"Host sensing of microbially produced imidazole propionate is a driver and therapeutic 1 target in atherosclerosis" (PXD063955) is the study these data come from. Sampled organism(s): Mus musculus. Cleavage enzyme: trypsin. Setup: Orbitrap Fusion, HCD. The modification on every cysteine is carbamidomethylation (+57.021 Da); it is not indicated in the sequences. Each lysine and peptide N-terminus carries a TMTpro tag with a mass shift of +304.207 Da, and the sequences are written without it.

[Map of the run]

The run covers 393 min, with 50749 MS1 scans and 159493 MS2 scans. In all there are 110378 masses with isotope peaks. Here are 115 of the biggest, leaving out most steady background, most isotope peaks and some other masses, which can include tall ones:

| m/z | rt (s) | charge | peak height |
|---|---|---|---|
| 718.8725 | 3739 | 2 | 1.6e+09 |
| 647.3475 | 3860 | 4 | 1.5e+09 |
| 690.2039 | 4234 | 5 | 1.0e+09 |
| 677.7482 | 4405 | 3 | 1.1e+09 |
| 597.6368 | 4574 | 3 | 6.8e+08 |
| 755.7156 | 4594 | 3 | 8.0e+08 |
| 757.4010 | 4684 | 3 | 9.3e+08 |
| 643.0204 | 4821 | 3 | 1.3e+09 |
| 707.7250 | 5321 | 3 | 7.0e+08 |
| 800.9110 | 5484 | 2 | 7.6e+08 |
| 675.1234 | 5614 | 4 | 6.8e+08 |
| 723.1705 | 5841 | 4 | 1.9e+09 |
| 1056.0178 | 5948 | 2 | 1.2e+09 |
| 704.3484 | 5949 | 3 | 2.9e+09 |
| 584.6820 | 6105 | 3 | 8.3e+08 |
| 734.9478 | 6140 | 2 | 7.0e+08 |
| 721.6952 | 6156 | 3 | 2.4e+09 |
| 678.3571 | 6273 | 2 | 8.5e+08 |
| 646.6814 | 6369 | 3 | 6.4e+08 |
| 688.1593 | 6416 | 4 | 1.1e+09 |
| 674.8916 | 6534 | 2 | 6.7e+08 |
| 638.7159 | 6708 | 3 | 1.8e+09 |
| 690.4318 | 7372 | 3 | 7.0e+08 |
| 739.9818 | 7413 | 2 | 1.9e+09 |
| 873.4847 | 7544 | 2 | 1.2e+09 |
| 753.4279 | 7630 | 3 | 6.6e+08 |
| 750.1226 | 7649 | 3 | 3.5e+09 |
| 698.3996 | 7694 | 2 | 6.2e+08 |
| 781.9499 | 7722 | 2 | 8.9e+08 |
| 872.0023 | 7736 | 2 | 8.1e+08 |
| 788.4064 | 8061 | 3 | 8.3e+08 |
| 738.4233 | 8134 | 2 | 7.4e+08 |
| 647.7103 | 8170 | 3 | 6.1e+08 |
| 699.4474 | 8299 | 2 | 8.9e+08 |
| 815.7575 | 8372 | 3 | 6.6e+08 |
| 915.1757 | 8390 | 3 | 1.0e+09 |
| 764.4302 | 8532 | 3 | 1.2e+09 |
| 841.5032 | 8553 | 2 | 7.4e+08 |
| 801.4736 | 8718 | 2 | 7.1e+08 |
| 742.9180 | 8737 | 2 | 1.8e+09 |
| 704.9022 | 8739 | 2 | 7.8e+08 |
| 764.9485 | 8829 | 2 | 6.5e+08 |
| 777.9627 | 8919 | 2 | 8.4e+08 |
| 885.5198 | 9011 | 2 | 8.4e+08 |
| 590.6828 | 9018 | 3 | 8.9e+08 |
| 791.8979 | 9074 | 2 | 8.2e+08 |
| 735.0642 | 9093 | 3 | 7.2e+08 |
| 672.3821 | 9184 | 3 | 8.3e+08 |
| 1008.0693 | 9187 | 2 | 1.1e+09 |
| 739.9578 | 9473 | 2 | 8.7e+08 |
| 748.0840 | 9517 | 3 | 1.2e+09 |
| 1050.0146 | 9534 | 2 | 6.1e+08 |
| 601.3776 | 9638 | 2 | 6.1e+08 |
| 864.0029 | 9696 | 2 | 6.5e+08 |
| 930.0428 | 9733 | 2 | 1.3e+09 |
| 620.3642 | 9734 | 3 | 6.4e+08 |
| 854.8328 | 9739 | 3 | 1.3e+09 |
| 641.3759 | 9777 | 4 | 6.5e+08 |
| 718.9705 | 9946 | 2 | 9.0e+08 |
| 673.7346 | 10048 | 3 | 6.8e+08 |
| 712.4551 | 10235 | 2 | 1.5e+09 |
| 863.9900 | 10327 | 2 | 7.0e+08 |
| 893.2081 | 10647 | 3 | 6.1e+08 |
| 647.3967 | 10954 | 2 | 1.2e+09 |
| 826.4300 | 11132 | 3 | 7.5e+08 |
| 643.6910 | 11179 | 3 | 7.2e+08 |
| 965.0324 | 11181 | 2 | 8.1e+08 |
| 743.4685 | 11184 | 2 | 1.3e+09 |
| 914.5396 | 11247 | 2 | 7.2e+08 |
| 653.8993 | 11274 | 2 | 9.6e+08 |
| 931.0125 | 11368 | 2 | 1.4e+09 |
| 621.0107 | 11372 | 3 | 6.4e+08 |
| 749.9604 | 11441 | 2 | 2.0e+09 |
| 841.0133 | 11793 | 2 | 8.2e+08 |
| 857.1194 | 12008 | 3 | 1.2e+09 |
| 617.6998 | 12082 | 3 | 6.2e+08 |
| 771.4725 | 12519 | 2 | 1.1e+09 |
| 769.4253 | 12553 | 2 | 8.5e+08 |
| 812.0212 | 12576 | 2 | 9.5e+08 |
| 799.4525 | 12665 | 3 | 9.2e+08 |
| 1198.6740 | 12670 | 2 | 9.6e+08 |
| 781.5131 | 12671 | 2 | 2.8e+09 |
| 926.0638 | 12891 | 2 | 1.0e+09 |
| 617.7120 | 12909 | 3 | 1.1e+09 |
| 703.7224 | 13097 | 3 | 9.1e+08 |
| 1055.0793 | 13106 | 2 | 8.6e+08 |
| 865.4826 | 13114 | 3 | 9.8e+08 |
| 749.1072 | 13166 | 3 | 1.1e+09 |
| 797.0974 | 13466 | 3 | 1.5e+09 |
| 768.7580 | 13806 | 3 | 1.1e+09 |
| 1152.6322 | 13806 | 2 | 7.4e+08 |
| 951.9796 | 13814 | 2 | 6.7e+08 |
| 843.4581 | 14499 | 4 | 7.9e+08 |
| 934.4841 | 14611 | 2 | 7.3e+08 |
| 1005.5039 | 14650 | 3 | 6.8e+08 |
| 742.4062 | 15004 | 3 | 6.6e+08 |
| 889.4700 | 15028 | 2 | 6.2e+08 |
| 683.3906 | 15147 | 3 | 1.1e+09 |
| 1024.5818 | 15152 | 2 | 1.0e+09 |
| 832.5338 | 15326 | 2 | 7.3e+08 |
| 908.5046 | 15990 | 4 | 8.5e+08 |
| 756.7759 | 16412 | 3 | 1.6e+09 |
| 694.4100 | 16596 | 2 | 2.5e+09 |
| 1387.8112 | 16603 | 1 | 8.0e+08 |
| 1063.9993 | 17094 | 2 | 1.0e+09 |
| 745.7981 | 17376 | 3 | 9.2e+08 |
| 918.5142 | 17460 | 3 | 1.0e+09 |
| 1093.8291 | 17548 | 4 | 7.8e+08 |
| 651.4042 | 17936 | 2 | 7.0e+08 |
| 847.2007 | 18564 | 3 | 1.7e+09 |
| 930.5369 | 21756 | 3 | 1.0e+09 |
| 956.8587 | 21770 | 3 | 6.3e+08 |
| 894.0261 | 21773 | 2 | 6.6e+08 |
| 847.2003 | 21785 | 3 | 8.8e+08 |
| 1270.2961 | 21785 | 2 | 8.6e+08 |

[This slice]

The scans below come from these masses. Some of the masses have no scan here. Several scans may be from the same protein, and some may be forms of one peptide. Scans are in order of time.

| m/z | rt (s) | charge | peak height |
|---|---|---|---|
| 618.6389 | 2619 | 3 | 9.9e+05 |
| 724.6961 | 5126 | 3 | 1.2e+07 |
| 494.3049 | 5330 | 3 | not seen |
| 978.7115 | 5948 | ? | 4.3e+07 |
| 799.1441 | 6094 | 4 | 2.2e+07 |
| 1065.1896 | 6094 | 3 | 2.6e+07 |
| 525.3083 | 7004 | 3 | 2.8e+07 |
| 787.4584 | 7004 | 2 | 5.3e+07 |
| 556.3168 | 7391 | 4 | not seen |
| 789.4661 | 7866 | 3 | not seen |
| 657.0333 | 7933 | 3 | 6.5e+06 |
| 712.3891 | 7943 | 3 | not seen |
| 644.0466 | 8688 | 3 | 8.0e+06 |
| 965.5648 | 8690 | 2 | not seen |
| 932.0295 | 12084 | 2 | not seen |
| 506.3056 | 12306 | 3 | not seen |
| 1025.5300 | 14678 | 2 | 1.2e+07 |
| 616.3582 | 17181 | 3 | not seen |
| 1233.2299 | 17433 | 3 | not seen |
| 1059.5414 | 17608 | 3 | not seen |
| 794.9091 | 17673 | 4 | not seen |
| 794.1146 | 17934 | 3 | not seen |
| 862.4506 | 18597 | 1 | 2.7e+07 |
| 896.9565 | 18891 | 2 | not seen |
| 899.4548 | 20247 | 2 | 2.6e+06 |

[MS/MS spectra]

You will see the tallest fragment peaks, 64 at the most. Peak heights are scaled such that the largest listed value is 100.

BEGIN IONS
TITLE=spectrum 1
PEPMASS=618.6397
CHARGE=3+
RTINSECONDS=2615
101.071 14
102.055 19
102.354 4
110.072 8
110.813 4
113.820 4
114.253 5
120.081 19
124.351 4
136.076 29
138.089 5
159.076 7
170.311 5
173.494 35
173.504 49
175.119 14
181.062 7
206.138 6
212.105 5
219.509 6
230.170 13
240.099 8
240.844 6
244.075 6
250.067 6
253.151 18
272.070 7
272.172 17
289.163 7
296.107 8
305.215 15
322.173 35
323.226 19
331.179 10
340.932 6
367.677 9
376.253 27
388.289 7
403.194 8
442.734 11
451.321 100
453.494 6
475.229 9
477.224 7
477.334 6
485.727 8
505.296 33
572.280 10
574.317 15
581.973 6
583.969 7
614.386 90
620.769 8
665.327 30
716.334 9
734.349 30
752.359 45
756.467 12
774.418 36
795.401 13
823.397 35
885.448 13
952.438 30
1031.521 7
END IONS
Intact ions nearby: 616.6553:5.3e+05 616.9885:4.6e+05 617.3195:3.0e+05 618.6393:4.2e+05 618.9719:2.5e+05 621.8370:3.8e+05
Ranking:
1. AECSAEQCYK	0.99
Source protein: NADP-dependent malic enzyme (Me1, P06801)
Fragment annotation:
ion	m/z
Imm-Q	101.071
Imm-E	102.055
Imm-Y	136.076
internal SA	159.076
intact tag	305.215
b1	376.253
y1	451.321
b2	505.296
y2	614.386
b3	665.327
b4-H2O	734.349
b4	752.359
y3	774.418
a5	795.401
b5	823.397
y4-NH3	885.448
b6	952.438
y5	1031.521

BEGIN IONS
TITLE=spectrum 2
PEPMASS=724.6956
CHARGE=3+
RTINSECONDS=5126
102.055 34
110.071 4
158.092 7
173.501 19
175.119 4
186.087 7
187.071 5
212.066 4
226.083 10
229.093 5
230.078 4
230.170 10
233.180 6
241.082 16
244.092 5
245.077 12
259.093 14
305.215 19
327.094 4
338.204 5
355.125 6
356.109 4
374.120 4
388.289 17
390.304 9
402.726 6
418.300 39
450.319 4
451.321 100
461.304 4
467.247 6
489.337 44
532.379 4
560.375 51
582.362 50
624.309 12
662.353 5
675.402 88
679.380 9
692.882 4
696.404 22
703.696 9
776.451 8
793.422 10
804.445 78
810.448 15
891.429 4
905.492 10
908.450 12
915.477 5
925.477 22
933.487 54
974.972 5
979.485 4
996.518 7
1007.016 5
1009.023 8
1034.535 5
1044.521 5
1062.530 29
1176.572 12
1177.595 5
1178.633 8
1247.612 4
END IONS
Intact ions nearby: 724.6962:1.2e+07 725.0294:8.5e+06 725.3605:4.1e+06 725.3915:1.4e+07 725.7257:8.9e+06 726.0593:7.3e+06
Ranking:
1. LAADEEENADNNMK	0.99
Source protein: Transferrin receptor protein 1 (Tfrc, Q62351)
Fragment annotation:
ion	m/z
Imm-E	102.055
internal NA-CO	158.092
internal NA	186.087
internal AD	187.071
internal EN-H2O	226.083
internal NN	229.093
internal DN	230.078
internal EE-H2O	241.082
internal EN	244.092
internal DE	245.077
internal EE	259.093
intact tag	305.215
internal DEE-H2O	356.109
internal DEE	374.120
a1	390.304
b1	418.300
y1	451.321
b2	489.337
a3	532.379
b3	560.375
y2	582.362
b4	675.402
y3-NH3	679.380
y3	696.404
a5	776.451
y4-NH3	793.422
b5	804.445
y4	810.448
a6	905.492
y5-NH3	908.450
b6-H2O	915.477
y5	925.477
b6	933.487
y6-NH3	979.485
y6	996.518
a7	1034.535
b7-H2O	1044.521
b7	1062.530
b8	1176.572
b9	1247.612

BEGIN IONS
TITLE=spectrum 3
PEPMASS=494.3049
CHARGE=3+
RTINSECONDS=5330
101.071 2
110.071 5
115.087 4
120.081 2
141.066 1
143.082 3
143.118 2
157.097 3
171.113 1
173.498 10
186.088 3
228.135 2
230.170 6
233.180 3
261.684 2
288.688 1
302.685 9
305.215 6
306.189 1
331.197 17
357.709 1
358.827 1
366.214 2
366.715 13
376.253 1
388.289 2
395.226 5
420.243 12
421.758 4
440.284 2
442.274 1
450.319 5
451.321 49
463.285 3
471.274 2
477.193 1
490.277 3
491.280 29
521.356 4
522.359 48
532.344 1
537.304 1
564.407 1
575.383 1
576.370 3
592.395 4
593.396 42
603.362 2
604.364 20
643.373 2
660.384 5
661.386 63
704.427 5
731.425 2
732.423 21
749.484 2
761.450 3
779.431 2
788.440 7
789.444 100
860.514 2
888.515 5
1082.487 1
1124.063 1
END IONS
Ranking:
1. DALGAGVAAK	0.99
Source protein: Transferrin receptor protein 1 (Tfrc, Q62351)
Fragment annotation:
ion	m/z
internal AA-CO	115.087
internal AA	143.082
internal LG-CO	143.118
internal GV	157.097
internal LG	171.113
internal GAG	186.088
internal AGV	228.135
y2 2+	261.684
y3-NH3 2+	288.688
intact tag	305.215
b1	420.243
y1	451.321
a2	463.285
b2	491.280
y2	522.359
y3-H2O	575.383
a3	576.370
y3	593.396
b3	604.364
b4-H2O	643.373
b4	661.386
a5	704.427
b5	732.423
y5	749.484
a6	761.450
b6	789.444
y7-NH3	860.514
b7	888.515

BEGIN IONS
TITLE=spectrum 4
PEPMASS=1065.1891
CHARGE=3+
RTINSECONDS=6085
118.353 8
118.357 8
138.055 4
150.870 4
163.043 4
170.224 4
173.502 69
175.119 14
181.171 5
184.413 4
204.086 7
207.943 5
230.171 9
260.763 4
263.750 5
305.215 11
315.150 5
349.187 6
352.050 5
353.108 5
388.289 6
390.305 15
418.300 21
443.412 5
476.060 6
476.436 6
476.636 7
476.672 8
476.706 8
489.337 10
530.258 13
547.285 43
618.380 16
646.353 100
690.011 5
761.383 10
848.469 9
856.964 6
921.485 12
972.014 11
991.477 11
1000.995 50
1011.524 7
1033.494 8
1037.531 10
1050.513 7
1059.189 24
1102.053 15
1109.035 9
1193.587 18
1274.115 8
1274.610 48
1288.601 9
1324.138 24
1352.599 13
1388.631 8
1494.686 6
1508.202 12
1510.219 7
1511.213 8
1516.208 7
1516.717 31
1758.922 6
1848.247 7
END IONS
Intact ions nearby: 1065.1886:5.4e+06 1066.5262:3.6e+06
Ranking:
1. LAETEETDKSETMETEDVPTSSR	0.99
Source protein: Transferrin receptor protein 1 (Tfrc, Q62351)
Fragment annotation:
ion	m/z
y1	175.119
intact tag	305.215
y3	349.187
a1	390.305
b1	418.300
b2	489.337
y5-NH3	530.258
y5	547.285
b3	618.380
y6	646.353
y7	761.383
b5	848.469
b10 2+	856.964
b11 2+	921.485
b12 2+	972.014
y9	991.477
y15 2+	1000.995
b13 2+	1037.531
prec-H2O 3+	1059.189
b14 2+	1102.053
y17 2+	1109.035
b8	1193.587
b17 2+	1274.610
y20 2+	1288.601
b18 2+	1324.138
y12	1352.599
y22 2+	1388.631
b22 2+	1510.219

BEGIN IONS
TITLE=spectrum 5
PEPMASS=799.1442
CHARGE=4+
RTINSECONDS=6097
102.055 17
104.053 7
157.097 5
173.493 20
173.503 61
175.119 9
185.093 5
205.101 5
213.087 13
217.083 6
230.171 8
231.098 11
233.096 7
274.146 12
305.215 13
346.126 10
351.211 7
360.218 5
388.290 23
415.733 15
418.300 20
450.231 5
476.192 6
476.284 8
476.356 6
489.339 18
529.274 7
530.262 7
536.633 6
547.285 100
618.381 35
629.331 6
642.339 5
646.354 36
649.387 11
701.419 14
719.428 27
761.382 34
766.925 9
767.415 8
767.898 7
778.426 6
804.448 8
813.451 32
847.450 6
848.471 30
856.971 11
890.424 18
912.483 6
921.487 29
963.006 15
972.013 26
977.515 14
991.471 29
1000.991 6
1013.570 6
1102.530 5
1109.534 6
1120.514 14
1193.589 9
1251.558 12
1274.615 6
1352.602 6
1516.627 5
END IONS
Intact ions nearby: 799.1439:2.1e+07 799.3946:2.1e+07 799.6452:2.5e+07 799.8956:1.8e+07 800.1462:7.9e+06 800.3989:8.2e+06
The same neutral mass as scan 4, in a different charge state and at about the same time. The peaks in common include that scan's b17 2+, y1, y5, y6, y7, y9, y12 and y15 2+.
Ranking:
1. LAETEETDKSETMETEDVPTSSR	0.99
Source protein: Transferrin receptor protein 1 (Tfrc, Q62351)
Fragment annotation:
ion	m/z
Imm-E	102.055
Imm-M	104.053
y1	175.119
internal TM-CO	205.101
internal ET-H2O	213.087
internal TD	217.083
internal ET	231.098
internal TM	233.096
y5 2+	274.146
intact tag	305.215
internal ETD	346.126
b1	418.300
y4	450.231
b2	489.339
y5-H2O	529.274
y5-NH3	530.262
y5	547.285
b3	618.381
y6-NH3	629.331
y6	646.354
internal TDK	649.387
b4-H2O	701.419
b4	719.428
y7	761.382
internal ETDK	778.426
b9-H2O 2+	804.448
b9 2+	813.451
b5	848.471
b10 2+	856.971
y8	890.424
b11-H2O 2+	912.483
b11 2+	921.487
b12-H2O 2+	963.006
b12 2+	972.013
b6	977.515
y9	991.471
y15 2+	1000.991
y10	1120.514
b8	1193.589
y11	1251.558
b17 2+	1274.615
y12	1352.602

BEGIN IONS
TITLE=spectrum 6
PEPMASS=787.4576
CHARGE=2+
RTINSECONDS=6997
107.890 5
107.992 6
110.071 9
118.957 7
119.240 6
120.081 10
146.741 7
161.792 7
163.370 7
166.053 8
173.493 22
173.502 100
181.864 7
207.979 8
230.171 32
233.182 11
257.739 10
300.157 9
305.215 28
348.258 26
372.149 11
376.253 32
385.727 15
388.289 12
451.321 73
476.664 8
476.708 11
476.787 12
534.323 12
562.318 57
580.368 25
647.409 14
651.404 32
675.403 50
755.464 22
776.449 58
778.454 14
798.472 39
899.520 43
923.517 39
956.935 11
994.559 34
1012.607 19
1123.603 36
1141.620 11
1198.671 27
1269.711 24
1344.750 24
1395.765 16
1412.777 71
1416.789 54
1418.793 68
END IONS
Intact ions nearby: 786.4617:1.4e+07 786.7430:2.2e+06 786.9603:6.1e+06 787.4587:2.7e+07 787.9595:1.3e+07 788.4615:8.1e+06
Ranking:
1. AGEITFAEK	0.99
Source protein: Transferrin receptor protein 1 (Tfrc, Q62351)
Fragment annotation:
ion	m/z
Imm-F	120.081
internal GEI	300.157
intact tag	305.215
a1	348.258
b1	376.253
y1	451.321
a3	534.323
b3	562.318
y2	580.368
a4	647.409
y3	651.404
b4	675.403
b5	776.449
prec-H2O 2+	778.454
y4	798.472
y5	899.520
b6	923.517
b7	994.559
y6	1012.607
b8	1123.603
y8	1198.671

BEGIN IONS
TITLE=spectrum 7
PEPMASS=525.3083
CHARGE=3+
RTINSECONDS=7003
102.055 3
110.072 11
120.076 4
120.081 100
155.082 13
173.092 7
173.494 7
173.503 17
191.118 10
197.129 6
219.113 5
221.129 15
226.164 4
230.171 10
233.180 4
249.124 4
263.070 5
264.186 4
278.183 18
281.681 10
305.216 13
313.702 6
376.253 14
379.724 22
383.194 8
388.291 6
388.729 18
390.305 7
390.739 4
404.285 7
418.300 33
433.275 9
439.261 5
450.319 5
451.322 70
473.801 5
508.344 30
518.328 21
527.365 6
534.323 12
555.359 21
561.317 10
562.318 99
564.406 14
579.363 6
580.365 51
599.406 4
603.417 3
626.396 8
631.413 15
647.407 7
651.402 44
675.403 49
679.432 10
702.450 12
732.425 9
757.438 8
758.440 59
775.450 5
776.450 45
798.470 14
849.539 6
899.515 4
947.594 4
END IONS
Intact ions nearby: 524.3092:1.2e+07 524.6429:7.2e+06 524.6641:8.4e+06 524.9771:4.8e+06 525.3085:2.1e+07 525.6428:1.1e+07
Same neutral mass as scan 6, at another charge and at about the same time. The peaks in common include that scan's b3, b4, b5, y1, y2, y3, y4 and y5.
Ranking:
1. AGEITFAEK	0.99
Source protein: Transferrin receptor protein 1 (Tfrc, Q62351)
Fragment annotation:
ion	m/z
Imm-E	102.055
Imm-F	120.081
internal FA-CO	191.118
internal FA	219.113
internal TF-CO	221.129
y1 2+	226.164
internal TF	249.124
y2-H2O 2+	281.681
intact tag	305.216
b1	376.253
b2	433.275
y1	451.322
a3	534.323
b3	562.318
y2	580.365
a4	647.407
y3	651.402
b4	675.403
b5-H2O	758.440
b5	776.450
y4	798.470
y5	899.515

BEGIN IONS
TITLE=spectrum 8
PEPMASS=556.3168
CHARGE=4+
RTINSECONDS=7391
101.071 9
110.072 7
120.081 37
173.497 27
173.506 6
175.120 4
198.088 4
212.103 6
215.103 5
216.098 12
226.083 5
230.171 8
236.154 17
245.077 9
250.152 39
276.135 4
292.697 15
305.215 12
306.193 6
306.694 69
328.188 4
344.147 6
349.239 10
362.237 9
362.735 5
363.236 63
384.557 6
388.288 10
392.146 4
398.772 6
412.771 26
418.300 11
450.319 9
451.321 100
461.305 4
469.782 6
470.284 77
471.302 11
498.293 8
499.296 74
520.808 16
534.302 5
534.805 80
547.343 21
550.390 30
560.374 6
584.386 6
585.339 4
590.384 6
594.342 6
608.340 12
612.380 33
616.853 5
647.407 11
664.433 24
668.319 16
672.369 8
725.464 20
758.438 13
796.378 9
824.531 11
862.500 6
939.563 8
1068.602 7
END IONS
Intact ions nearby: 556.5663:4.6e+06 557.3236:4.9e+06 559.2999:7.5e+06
Ranking:
1. GHILVDEFQNTNVK	0.99
Source protein: Glutathione reductase, mitochondrial (Gsr, P47791)
Fragment annotation:
ion	m/z
Imm-Q	101.071
Imm-H	110.072
Imm-F	120.081
internal NT-H2O	198.088
internal VD	215.103
internal NT	216.098
internal DE	245.077
b2 2+	250.152
internal FQ	276.135
intact tag	305.215
b3 2+	306.694
internal LVD	328.188
internal VDE	344.147
b1	362.237
b4 2+	363.236
internal DEF	392.146
b5 2+	412.771
y1	451.321
b6 2+	470.284
a2	471.302
b2	499.296
b7 2+	534.805
y2	550.390
a3	584.386
b8 2+	608.340
b3	612.380
y3-NH3	647.407
y3	664.433
b9 2+	672.369
b4	725.464
b5	824.531
y5-NH3	862.500
b6	939.563
b7	1068.602

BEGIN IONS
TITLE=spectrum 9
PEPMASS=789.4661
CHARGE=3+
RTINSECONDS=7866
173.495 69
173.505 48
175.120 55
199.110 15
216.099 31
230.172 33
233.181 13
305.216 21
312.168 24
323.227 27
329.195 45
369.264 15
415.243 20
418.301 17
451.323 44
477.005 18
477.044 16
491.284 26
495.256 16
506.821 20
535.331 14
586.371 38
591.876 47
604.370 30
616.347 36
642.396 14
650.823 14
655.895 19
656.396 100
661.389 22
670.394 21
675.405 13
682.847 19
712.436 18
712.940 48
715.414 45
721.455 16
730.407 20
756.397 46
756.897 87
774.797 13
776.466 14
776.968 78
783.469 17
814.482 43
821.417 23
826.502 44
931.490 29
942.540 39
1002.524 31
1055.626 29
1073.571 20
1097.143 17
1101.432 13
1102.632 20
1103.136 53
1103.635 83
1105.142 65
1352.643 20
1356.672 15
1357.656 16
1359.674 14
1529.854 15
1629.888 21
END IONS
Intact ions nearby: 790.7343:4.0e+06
Ranking:
1. KTSSGLELQVVTSVPGR	0.99
Source protein: Glutathione reductase, mitochondrial (Gsr, P47791)
Fragment annotation:
ion	m/z
y1	175.120
intact tag	305.216
y3-NH3	312.168
y3	329.195
b1 2+	369.264
b4 2+	506.821
b5 2+	535.331
b6 2+	591.876
y6	616.347
b7 2+	656.396
b8 2+	712.940
y7	715.414
b9 2+	776.968
prec-H2O 3+	783.469
y8	814.482
b10 2+	826.502
y9	942.540
y10	1055.626
y16	1629.888

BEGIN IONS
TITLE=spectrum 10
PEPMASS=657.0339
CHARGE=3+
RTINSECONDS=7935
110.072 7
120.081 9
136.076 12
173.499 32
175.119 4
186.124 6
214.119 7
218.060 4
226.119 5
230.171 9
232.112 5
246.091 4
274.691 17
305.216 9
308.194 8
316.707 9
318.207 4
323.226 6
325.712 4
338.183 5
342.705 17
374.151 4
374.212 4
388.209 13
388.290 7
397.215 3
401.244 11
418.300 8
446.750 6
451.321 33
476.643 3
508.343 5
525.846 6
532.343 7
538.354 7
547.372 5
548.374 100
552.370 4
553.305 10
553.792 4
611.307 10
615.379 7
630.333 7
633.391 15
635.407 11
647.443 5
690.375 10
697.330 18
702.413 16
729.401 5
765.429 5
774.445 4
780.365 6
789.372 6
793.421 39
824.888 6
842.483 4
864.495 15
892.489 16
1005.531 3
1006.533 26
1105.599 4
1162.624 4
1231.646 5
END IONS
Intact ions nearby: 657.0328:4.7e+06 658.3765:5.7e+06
Ranking:
1. LGGTCVNVGCVPK	0.99
Source protein: Glutathione reductase, mitochondrial (Gsr, P47791)
Fragment annotation:
ion	m/z
internal VN-CO	186.124
internal VN	214.119
internal GC	218.060
y2 2+	274.691
intact tag	305.216
internal CVN	374.151
b1	418.300
y1	451.321
b3	532.343
y2	548.374
b4-H2O	615.379
b4	633.391
y3	647.443
a5	765.429
b5	793.421
y5	864.495
b6	892.489
b7	1006.533
b8	1105.599
b9	1162.624

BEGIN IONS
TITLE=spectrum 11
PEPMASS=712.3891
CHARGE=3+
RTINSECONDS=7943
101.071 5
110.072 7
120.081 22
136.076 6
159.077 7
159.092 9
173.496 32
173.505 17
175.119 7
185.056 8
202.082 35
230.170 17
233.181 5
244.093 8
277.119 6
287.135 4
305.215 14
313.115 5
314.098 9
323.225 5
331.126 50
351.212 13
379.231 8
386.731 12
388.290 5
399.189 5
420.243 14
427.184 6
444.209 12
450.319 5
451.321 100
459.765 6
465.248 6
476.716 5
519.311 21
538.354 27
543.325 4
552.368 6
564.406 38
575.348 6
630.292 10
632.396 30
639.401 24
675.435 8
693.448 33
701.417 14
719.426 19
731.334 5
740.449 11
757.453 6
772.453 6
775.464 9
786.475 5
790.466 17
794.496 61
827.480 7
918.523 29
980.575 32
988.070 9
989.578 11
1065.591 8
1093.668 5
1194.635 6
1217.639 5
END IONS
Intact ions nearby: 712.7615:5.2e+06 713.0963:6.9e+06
Ranking:
1. DVISAQFENSTTSK	0.99
Source protein: Zinc finger MYM-type protein 4 (Zmym4, A2A791)
Fragment annotation:
ion	m/z
Imm-Q	101.071
Imm-F	120.081
internal SAQ	287.135
intact tag	305.215
internal ENS-H2O	313.115
internal ENS	331.126
b1	420.243
y1	451.321
b2	519.311
y2	538.354
b3	632.396
y3	639.401
b4-H2O	701.417
b4	719.426
y4	740.449
b5-H2O	772.453
b5	790.466
y5	827.480
b6	918.523
b7	1065.591
b8	1194.635
y8	1217.639

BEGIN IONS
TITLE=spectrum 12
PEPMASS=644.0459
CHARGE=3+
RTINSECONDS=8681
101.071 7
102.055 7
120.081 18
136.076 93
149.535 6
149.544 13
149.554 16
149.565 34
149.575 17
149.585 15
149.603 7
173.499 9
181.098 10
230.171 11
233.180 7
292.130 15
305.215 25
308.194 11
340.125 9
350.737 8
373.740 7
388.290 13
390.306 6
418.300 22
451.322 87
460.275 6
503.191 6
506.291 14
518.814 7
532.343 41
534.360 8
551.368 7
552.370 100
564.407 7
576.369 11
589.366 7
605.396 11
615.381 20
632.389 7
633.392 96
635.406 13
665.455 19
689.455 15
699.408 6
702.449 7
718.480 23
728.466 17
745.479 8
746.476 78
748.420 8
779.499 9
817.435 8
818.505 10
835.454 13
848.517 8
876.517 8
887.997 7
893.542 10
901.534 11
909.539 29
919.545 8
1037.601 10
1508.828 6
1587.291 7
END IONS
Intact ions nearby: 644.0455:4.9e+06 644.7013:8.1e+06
Ranking:
1. LNTIYQNNLTK	0.99
Source protein: Glutathione reductase, mitochondrial (Gsr, P47791)
Fragment annotation:
ion	m/z
Imm-Q	101.071
Imm-Y	136.076
internal YQ	292.130
intact tag	305.215
a1	390.306
b1	418.300
y1	451.322
b2	532.343
y2-H2O	534.360
y2	552.370
a3	605.396
b3-H2O	615.381
b3	633.392
y3	665.455
a4	718.480
b4-H2O	728.466
b4	746.476
y4	779.499
y5-NH3	876.517
y5	893.542
b5	909.539
b6	1037.601

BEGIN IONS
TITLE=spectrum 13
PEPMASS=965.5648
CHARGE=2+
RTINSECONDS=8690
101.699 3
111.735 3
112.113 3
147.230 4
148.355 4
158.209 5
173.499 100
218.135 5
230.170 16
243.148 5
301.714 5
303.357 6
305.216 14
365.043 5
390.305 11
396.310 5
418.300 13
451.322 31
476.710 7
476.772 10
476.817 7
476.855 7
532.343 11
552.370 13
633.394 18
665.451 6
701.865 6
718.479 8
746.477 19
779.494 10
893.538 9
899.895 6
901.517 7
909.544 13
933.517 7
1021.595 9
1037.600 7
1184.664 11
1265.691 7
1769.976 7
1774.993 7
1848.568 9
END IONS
The same neutral mass as scan 12, in a different charge state and at about the same time. Shared peaks include scan 12's b4, b5, b6, y1, y2, y3, y4 and y5.
Ranking:
1. LNTIYQNNLTK	0.99
Source protein: Glutathione reductase, mitochondrial (Gsr, P47791)
Fragment annotation:
ion	m/z
intact tag	305.216
a1	390.305
b1	418.300
y1	451.322
b2	532.343
y2	552.370
b3	633.394
y3	665.451
a4	718.479
b4	746.477
y4	779.494
y5	893.538
b5	909.544
y6	1021.595
b6	1037.600
y7	1184.664
b8	1265.691

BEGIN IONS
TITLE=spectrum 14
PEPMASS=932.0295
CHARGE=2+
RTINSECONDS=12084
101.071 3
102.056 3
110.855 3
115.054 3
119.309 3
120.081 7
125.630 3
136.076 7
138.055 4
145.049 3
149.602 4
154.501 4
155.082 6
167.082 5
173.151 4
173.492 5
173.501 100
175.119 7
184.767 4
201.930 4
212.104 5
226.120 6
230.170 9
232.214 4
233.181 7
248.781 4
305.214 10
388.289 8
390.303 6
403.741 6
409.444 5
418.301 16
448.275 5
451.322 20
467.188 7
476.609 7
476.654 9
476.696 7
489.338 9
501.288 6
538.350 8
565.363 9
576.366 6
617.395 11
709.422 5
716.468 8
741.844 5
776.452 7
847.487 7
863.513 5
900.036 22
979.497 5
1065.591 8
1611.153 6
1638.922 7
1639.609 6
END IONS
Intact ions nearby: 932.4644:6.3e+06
Ranking:
1. LAQVFSDM[+15.9949]ISK	0.99
Source protein: Transferrin receptor protein 1 (Tfrc, Q62351)
Fragment annotation:
ion	m/z
Imm-Q	101.071
Imm-F	120.081
intact tag	305.214
a1	390.303
b1	418.301
y1	451.322
b2	489.338
y2	538.350
b3	617.395
b4	716.468
prec-CH4SO 2+	900.036
b7	1065.591

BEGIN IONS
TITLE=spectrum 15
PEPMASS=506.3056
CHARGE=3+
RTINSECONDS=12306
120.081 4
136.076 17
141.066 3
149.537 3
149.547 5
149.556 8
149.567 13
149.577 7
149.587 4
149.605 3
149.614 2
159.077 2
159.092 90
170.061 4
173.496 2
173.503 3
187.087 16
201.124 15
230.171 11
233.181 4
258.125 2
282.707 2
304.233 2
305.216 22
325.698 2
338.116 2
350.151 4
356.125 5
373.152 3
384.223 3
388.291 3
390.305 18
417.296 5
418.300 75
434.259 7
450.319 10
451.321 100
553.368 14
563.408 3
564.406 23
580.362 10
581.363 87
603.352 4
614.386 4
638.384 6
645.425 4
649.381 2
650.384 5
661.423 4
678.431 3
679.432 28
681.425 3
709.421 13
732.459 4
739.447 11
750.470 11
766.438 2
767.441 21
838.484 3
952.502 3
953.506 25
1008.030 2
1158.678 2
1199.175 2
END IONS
Ranking:
1. LYWADLK	0.99
Source protein: Transferrin receptor protein 1 (Tfrc, Q62351)
Fragment annotation:
ion	m/z
Imm-Y	136.076
Imm-W	159.092
internal WA	258.125
y2 2+	282.707
intact tag	305.216
internal YW	350.151
internal WAD	373.152
a1	390.305
b1	418.300
y1	451.321
a2	553.368
y2	564.406
b2	581.363
y3-H2O	661.423
y3	679.432
y4-H2O	732.459
a3	739.447
y4	750.470
b3	767.441
b4	838.484
b5	953.506

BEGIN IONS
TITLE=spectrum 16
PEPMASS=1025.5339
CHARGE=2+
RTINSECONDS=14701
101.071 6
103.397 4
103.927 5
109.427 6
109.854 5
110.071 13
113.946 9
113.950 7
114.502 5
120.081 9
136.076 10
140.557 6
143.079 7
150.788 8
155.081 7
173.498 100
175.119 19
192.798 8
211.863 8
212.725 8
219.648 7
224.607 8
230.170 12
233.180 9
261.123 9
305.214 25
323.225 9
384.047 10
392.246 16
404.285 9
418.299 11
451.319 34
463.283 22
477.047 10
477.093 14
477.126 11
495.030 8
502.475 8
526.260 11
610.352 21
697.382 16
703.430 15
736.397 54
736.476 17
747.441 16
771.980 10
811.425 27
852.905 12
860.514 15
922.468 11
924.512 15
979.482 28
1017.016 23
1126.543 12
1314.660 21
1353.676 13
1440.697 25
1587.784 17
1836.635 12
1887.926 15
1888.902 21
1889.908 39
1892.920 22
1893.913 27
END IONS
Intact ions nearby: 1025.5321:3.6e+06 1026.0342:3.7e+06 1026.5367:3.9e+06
Ranking:
1. SAFSNLFGGEPLSYTR	0.99
Source protein: Transferrin receptor protein 1 (Tfrc, Q62351)
Fragment annotation:
ion	m/z
Imm-F	120.081
Imm-Y	136.076
y1	175.119
intact tag	305.214
b1	392.246
b2	463.283
y4	526.260
b3	610.352
b4	697.382
y6	736.397
b5	811.425
y8	922.468
b6	924.512
y9	979.482
prec-NH3 2+	1017.016
y10	1126.543
b10	1314.660
y12	1353.676
y13	1440.697
y14	1587.784

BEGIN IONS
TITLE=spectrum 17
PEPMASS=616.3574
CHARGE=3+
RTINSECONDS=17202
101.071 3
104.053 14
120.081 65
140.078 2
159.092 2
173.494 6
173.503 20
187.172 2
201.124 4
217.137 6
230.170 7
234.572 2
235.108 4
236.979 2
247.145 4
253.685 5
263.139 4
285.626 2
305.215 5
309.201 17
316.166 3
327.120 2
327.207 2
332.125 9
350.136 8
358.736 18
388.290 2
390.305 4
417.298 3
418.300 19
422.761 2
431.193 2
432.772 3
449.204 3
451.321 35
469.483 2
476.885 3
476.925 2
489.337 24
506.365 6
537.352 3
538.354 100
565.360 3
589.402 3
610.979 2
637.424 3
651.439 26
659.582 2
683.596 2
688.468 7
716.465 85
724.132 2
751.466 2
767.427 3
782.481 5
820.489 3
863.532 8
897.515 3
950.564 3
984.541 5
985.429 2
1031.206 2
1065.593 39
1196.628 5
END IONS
Relative to scan 14, the neutral mass is about 15.99 Da lighter. Recurring here: that scan's b1, b2, b4, b7, y1 and y2.
Ranking:
1. LAQVFSDMISK	0.99
Source protein: Transferrin receptor protein 1 (Tfrc, Q62351)
Fragment annotation:
ion	m/z
Imm-Q	101.071
Imm-M	104.053
Imm-F	120.081
internal IS	201.124
internal FS	235.108
internal VF	247.145
intact tag	305.215
internal FSD-H2O	332.125
internal FSD	350.136
a1	390.305
b1	418.300
internal VFSD	449.204
y1	451.321
b2	489.337
y2	538.354
a3	589.402
y3	651.439
a4	688.468
b4	716.465
y4	782.481
b5	863.532
y5	897.515
b6	950.564
y6	984.541
b7	1065.593
b8	1196.628

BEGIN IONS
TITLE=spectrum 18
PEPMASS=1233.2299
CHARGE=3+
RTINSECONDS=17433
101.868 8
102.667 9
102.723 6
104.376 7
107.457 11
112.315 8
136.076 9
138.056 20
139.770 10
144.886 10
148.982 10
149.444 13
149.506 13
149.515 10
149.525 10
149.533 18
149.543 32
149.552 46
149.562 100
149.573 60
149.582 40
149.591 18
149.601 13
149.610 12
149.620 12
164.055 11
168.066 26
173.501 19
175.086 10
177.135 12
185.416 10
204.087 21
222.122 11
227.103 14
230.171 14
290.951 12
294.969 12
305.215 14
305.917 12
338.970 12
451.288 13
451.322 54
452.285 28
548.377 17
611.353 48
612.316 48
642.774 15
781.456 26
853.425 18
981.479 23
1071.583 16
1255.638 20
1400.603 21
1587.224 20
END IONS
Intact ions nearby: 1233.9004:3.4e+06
Ranking:
1. FCPGSQCCVEDGPESIDSIIDMDAVCK	0.90
Source protein: Pyroglutamyl-peptidase 1 (Pgpep1, Q9ESW8)
Fragment annotation:
ion	m/z
intact tag	305.215
y1	451.322
b1	452.285
y2	611.353
b2	612.316
y4	781.456
b5	853.425
b6	981.479
y8	1255.638
b9	1400.603

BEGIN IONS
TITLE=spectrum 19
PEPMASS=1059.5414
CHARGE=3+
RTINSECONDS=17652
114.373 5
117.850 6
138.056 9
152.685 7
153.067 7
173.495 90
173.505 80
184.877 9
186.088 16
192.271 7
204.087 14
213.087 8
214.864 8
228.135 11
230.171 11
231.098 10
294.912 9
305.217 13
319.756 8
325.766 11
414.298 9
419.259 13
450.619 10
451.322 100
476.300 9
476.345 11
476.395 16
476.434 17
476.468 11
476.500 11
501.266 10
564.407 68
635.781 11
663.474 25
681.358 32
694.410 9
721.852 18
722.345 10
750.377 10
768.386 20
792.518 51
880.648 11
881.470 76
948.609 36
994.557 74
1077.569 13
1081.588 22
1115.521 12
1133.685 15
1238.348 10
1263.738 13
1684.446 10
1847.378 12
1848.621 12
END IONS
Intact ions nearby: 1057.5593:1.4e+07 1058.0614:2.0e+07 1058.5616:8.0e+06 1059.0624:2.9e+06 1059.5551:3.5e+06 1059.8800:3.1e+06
Ranking:
1. NFDSLISSNCTEELENAGVEVLK	0.90
Source protein: Glutathione reductase, mitochondrial (Gsr, P47791)
Fragment annotation:
ion	m/z
internal NA	186.088
internal TE-H2O	213.087
internal AGV	228.135
internal TE	231.098
intact tag	305.217
b1	419.259
y1	451.322
y2	564.407
y3	663.474
b3	681.358
b4-H2O	750.377
b4	768.386
y4	792.518
b5	881.470
y6	948.609
b6	994.557
b7	1081.588
y8	1133.685

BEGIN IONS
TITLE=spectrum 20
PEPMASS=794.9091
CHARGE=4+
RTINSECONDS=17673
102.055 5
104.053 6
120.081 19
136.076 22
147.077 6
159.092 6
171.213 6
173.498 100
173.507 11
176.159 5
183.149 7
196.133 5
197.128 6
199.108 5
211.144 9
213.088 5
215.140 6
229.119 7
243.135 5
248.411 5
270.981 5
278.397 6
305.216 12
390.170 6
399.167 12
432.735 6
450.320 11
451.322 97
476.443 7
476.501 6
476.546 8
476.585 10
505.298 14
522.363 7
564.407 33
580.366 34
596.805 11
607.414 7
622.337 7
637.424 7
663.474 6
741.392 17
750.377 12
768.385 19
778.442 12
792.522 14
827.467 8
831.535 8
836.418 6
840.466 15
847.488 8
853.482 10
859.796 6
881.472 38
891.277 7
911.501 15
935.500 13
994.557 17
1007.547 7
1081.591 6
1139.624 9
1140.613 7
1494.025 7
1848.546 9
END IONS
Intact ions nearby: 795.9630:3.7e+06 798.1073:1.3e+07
Same neutral mass as scan 19, in a different charge state and at about the same time. Shared peaks include that scan's b4, b5, b6, b7, y1, y2, y3 and y4.
Ranking:
1. NFDSLISSNCTEELENAGVEVLK	0.90
Source protein: Glutathione reductase, mitochondrial (Gsr, P47791)
Fragment annotation:
ion	m/z
Imm-E	102.055
Imm-F	120.081
intact tag	305.216
y1	451.322
y2	564.407
y3	663.474
b4-H2O	750.377
b4	768.385
y4	792.522
a5	853.482
b5	881.472
b6	994.557
b7	1081.591

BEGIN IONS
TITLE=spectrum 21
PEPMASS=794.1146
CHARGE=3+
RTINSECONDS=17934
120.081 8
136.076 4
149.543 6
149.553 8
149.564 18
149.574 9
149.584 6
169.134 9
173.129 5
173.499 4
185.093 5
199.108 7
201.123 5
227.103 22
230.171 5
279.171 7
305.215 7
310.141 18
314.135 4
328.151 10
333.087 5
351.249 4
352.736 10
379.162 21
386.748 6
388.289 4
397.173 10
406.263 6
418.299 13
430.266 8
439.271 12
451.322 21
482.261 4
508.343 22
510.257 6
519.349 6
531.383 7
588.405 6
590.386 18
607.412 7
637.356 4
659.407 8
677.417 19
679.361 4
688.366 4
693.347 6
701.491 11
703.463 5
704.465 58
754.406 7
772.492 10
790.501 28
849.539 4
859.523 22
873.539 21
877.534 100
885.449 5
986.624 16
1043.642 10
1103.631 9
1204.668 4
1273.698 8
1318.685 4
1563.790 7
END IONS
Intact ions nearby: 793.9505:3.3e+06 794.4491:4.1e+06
Ranking:
1. ILGLGDLGCN[+0.9840]GMGIPVGK	0.95
Source protein: NADP-dependent malic enzyme (Me1, P06801)
Fragment annotation:
ion	m/z
intact tag	305.215
internal GCN[+0.9840]	333.087
y4 2+	352.736
b1	418.299
y1	451.322
y2	508.343
b2	531.383
b3	588.405
y3-NH3	590.386
y3	607.412
b4	701.491
y4	704.465
y12 2+	754.406
b6	873.539
b7	986.624
b8	1043.642
b13	1563.790

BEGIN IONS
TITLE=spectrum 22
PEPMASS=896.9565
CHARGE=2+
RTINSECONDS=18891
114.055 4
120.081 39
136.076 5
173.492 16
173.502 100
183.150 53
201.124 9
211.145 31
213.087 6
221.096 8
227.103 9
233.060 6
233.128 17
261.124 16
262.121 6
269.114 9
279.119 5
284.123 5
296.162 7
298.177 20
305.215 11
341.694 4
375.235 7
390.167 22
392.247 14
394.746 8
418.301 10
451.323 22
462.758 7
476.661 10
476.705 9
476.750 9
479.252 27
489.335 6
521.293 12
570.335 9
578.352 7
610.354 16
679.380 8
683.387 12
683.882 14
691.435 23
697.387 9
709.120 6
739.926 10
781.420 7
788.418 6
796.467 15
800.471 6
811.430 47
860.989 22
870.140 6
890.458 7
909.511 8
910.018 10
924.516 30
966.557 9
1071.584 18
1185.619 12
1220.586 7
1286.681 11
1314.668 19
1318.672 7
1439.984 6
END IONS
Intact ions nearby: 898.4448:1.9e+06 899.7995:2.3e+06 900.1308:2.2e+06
Compared with scan 16, this peptide measures about 257.15 Da lighter. Shared peaks include that scan's b1, b3, b4, b5, b6 and b10. Moved by the same mass: that scan's y6 to 479.252 (y4 here).
Ranking:
1. SAFSNLFGGEPLSY	0.99
Source protein: Transferrin receptor protein 1 (Tfrc, Q62351)
Fragment annotation:
ion	m/z
Imm-F	120.081
Imm-Y	136.076
internal FGG	262.121
y2	269.114
internal GEP	284.123
internal PLS	298.177
intact tag	305.215
b1	392.247
y4	479.252
b3	610.354
b4-H2O	679.380
b4	697.387
b5	811.430
b6	924.516
b7	1071.584
b9	1185.619
a10	1286.681
b10	1314.668

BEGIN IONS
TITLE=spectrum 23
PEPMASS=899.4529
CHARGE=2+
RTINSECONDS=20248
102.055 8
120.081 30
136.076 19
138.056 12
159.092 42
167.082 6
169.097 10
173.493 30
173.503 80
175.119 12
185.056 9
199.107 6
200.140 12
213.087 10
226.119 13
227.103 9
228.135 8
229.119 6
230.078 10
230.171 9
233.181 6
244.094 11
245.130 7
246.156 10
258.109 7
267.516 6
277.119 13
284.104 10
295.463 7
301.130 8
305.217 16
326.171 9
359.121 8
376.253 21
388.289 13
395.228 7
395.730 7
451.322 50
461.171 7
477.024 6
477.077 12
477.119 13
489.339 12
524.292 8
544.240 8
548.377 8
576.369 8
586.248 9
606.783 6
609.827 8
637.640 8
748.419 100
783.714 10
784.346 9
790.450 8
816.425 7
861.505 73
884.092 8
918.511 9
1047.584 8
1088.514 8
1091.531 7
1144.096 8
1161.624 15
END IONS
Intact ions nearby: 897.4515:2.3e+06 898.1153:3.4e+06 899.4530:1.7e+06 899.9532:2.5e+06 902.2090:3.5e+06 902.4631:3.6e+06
Ranking:
1. ALSGDIWNIDNEF	0.99
Source protein: Transferrin receptor protein 1 (Tfrc, Q62351)
Fragment annotation:
ion	m/z
Imm-E	102.055
Imm-F	120.081
Imm-W	159.092
y2-H2O	277.119
intact tag	305.217
internal DNE	359.121
b1	376.253
b2	489.339
a3	548.377
b3	576.369
b5	748.419
b6	861.505
b7	1047.584
b8	1161.624

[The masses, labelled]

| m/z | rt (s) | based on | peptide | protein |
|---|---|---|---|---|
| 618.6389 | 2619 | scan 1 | AECSAEQCYK | Me1 |
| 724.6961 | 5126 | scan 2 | LAADEEENADNNMK | Tfrc |
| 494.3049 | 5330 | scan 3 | DALGAGVAAK | Tfrc |
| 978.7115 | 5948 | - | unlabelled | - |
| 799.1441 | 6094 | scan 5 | LAETEETDKSETMETEDVPTSSR | Tfrc |
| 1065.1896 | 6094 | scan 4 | LAETEETDKSETMETEDVPTSSR | Tfrc |
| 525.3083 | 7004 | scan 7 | AGEITFAEK | Tfrc |
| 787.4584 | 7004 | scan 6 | AGEITFAEK | Tfrc |
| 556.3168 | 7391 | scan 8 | GHILVDEFQNTNVK | Gsr |
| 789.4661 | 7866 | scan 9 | KTSSGLELQVVTSVPGR | Gsr |
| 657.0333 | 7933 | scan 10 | LGGTCVNVGCVPK | Gsr |
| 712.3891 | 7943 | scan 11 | DVISAQFENSTTSK | Zmym4 |
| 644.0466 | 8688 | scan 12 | LNTIYQNNLTK | Gsr |
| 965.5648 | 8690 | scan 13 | LNTIYQNNLTK | Gsr |
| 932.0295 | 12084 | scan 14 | LAQVFSDM[+15.9949]ISK | Tfrc |
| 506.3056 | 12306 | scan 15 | LYWADLK | Tfrc |
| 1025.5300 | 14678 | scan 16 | SAFSNLFGGEPLSYTR | Tfrc |
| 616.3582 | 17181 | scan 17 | LAQVFSDMISK | Tfrc |
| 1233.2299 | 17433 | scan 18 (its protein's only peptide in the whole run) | FCPGSQCCVEDGPESIDSIIDMDAVCK | Pgpep1 (rests on one peptide) |
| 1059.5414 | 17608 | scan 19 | NFDSLISSNCTEELENAGVEVLK | Gsr |
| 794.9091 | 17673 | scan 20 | NFDSLISSNCTEELENAGVEVLK | Gsr |
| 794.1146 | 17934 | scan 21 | ILGLGDLGCN[+0.9840]GMGIPVGK | Me1 |
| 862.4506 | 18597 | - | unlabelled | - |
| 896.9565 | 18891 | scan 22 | SAFSNLFGGEPLSY | Tfrc |
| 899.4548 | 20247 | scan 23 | ALSGDIWNIDNEF | Tfrc |

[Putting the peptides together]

- Scans 1 and 21: 2 peptides of NADP-dependent malic enzyme (Me1, P06801). These scans cover residues 156-173 and 413-422 of its 572 residues.
- Scans 2, 3, 4, 5, 6, 7, 14, 15, 16, 17, 22 and 23: 9 peptides of Transferrin receptor protein 1 (Tfrc, Q62351). These scans cover residues 7-22, 40-53, 101-130, 261-269, 412-421, 432-442 and 751-763 of its 763 residues.
- Scans 8, 9, 10, 12, 13, 19 and 20: 5 peptides of Glutathione reductase, mitochondrial (Gsr, P47791). These scans cover residues 76-88, 132-142, 247-269, 278-294 and 333-346 of its 500 residues.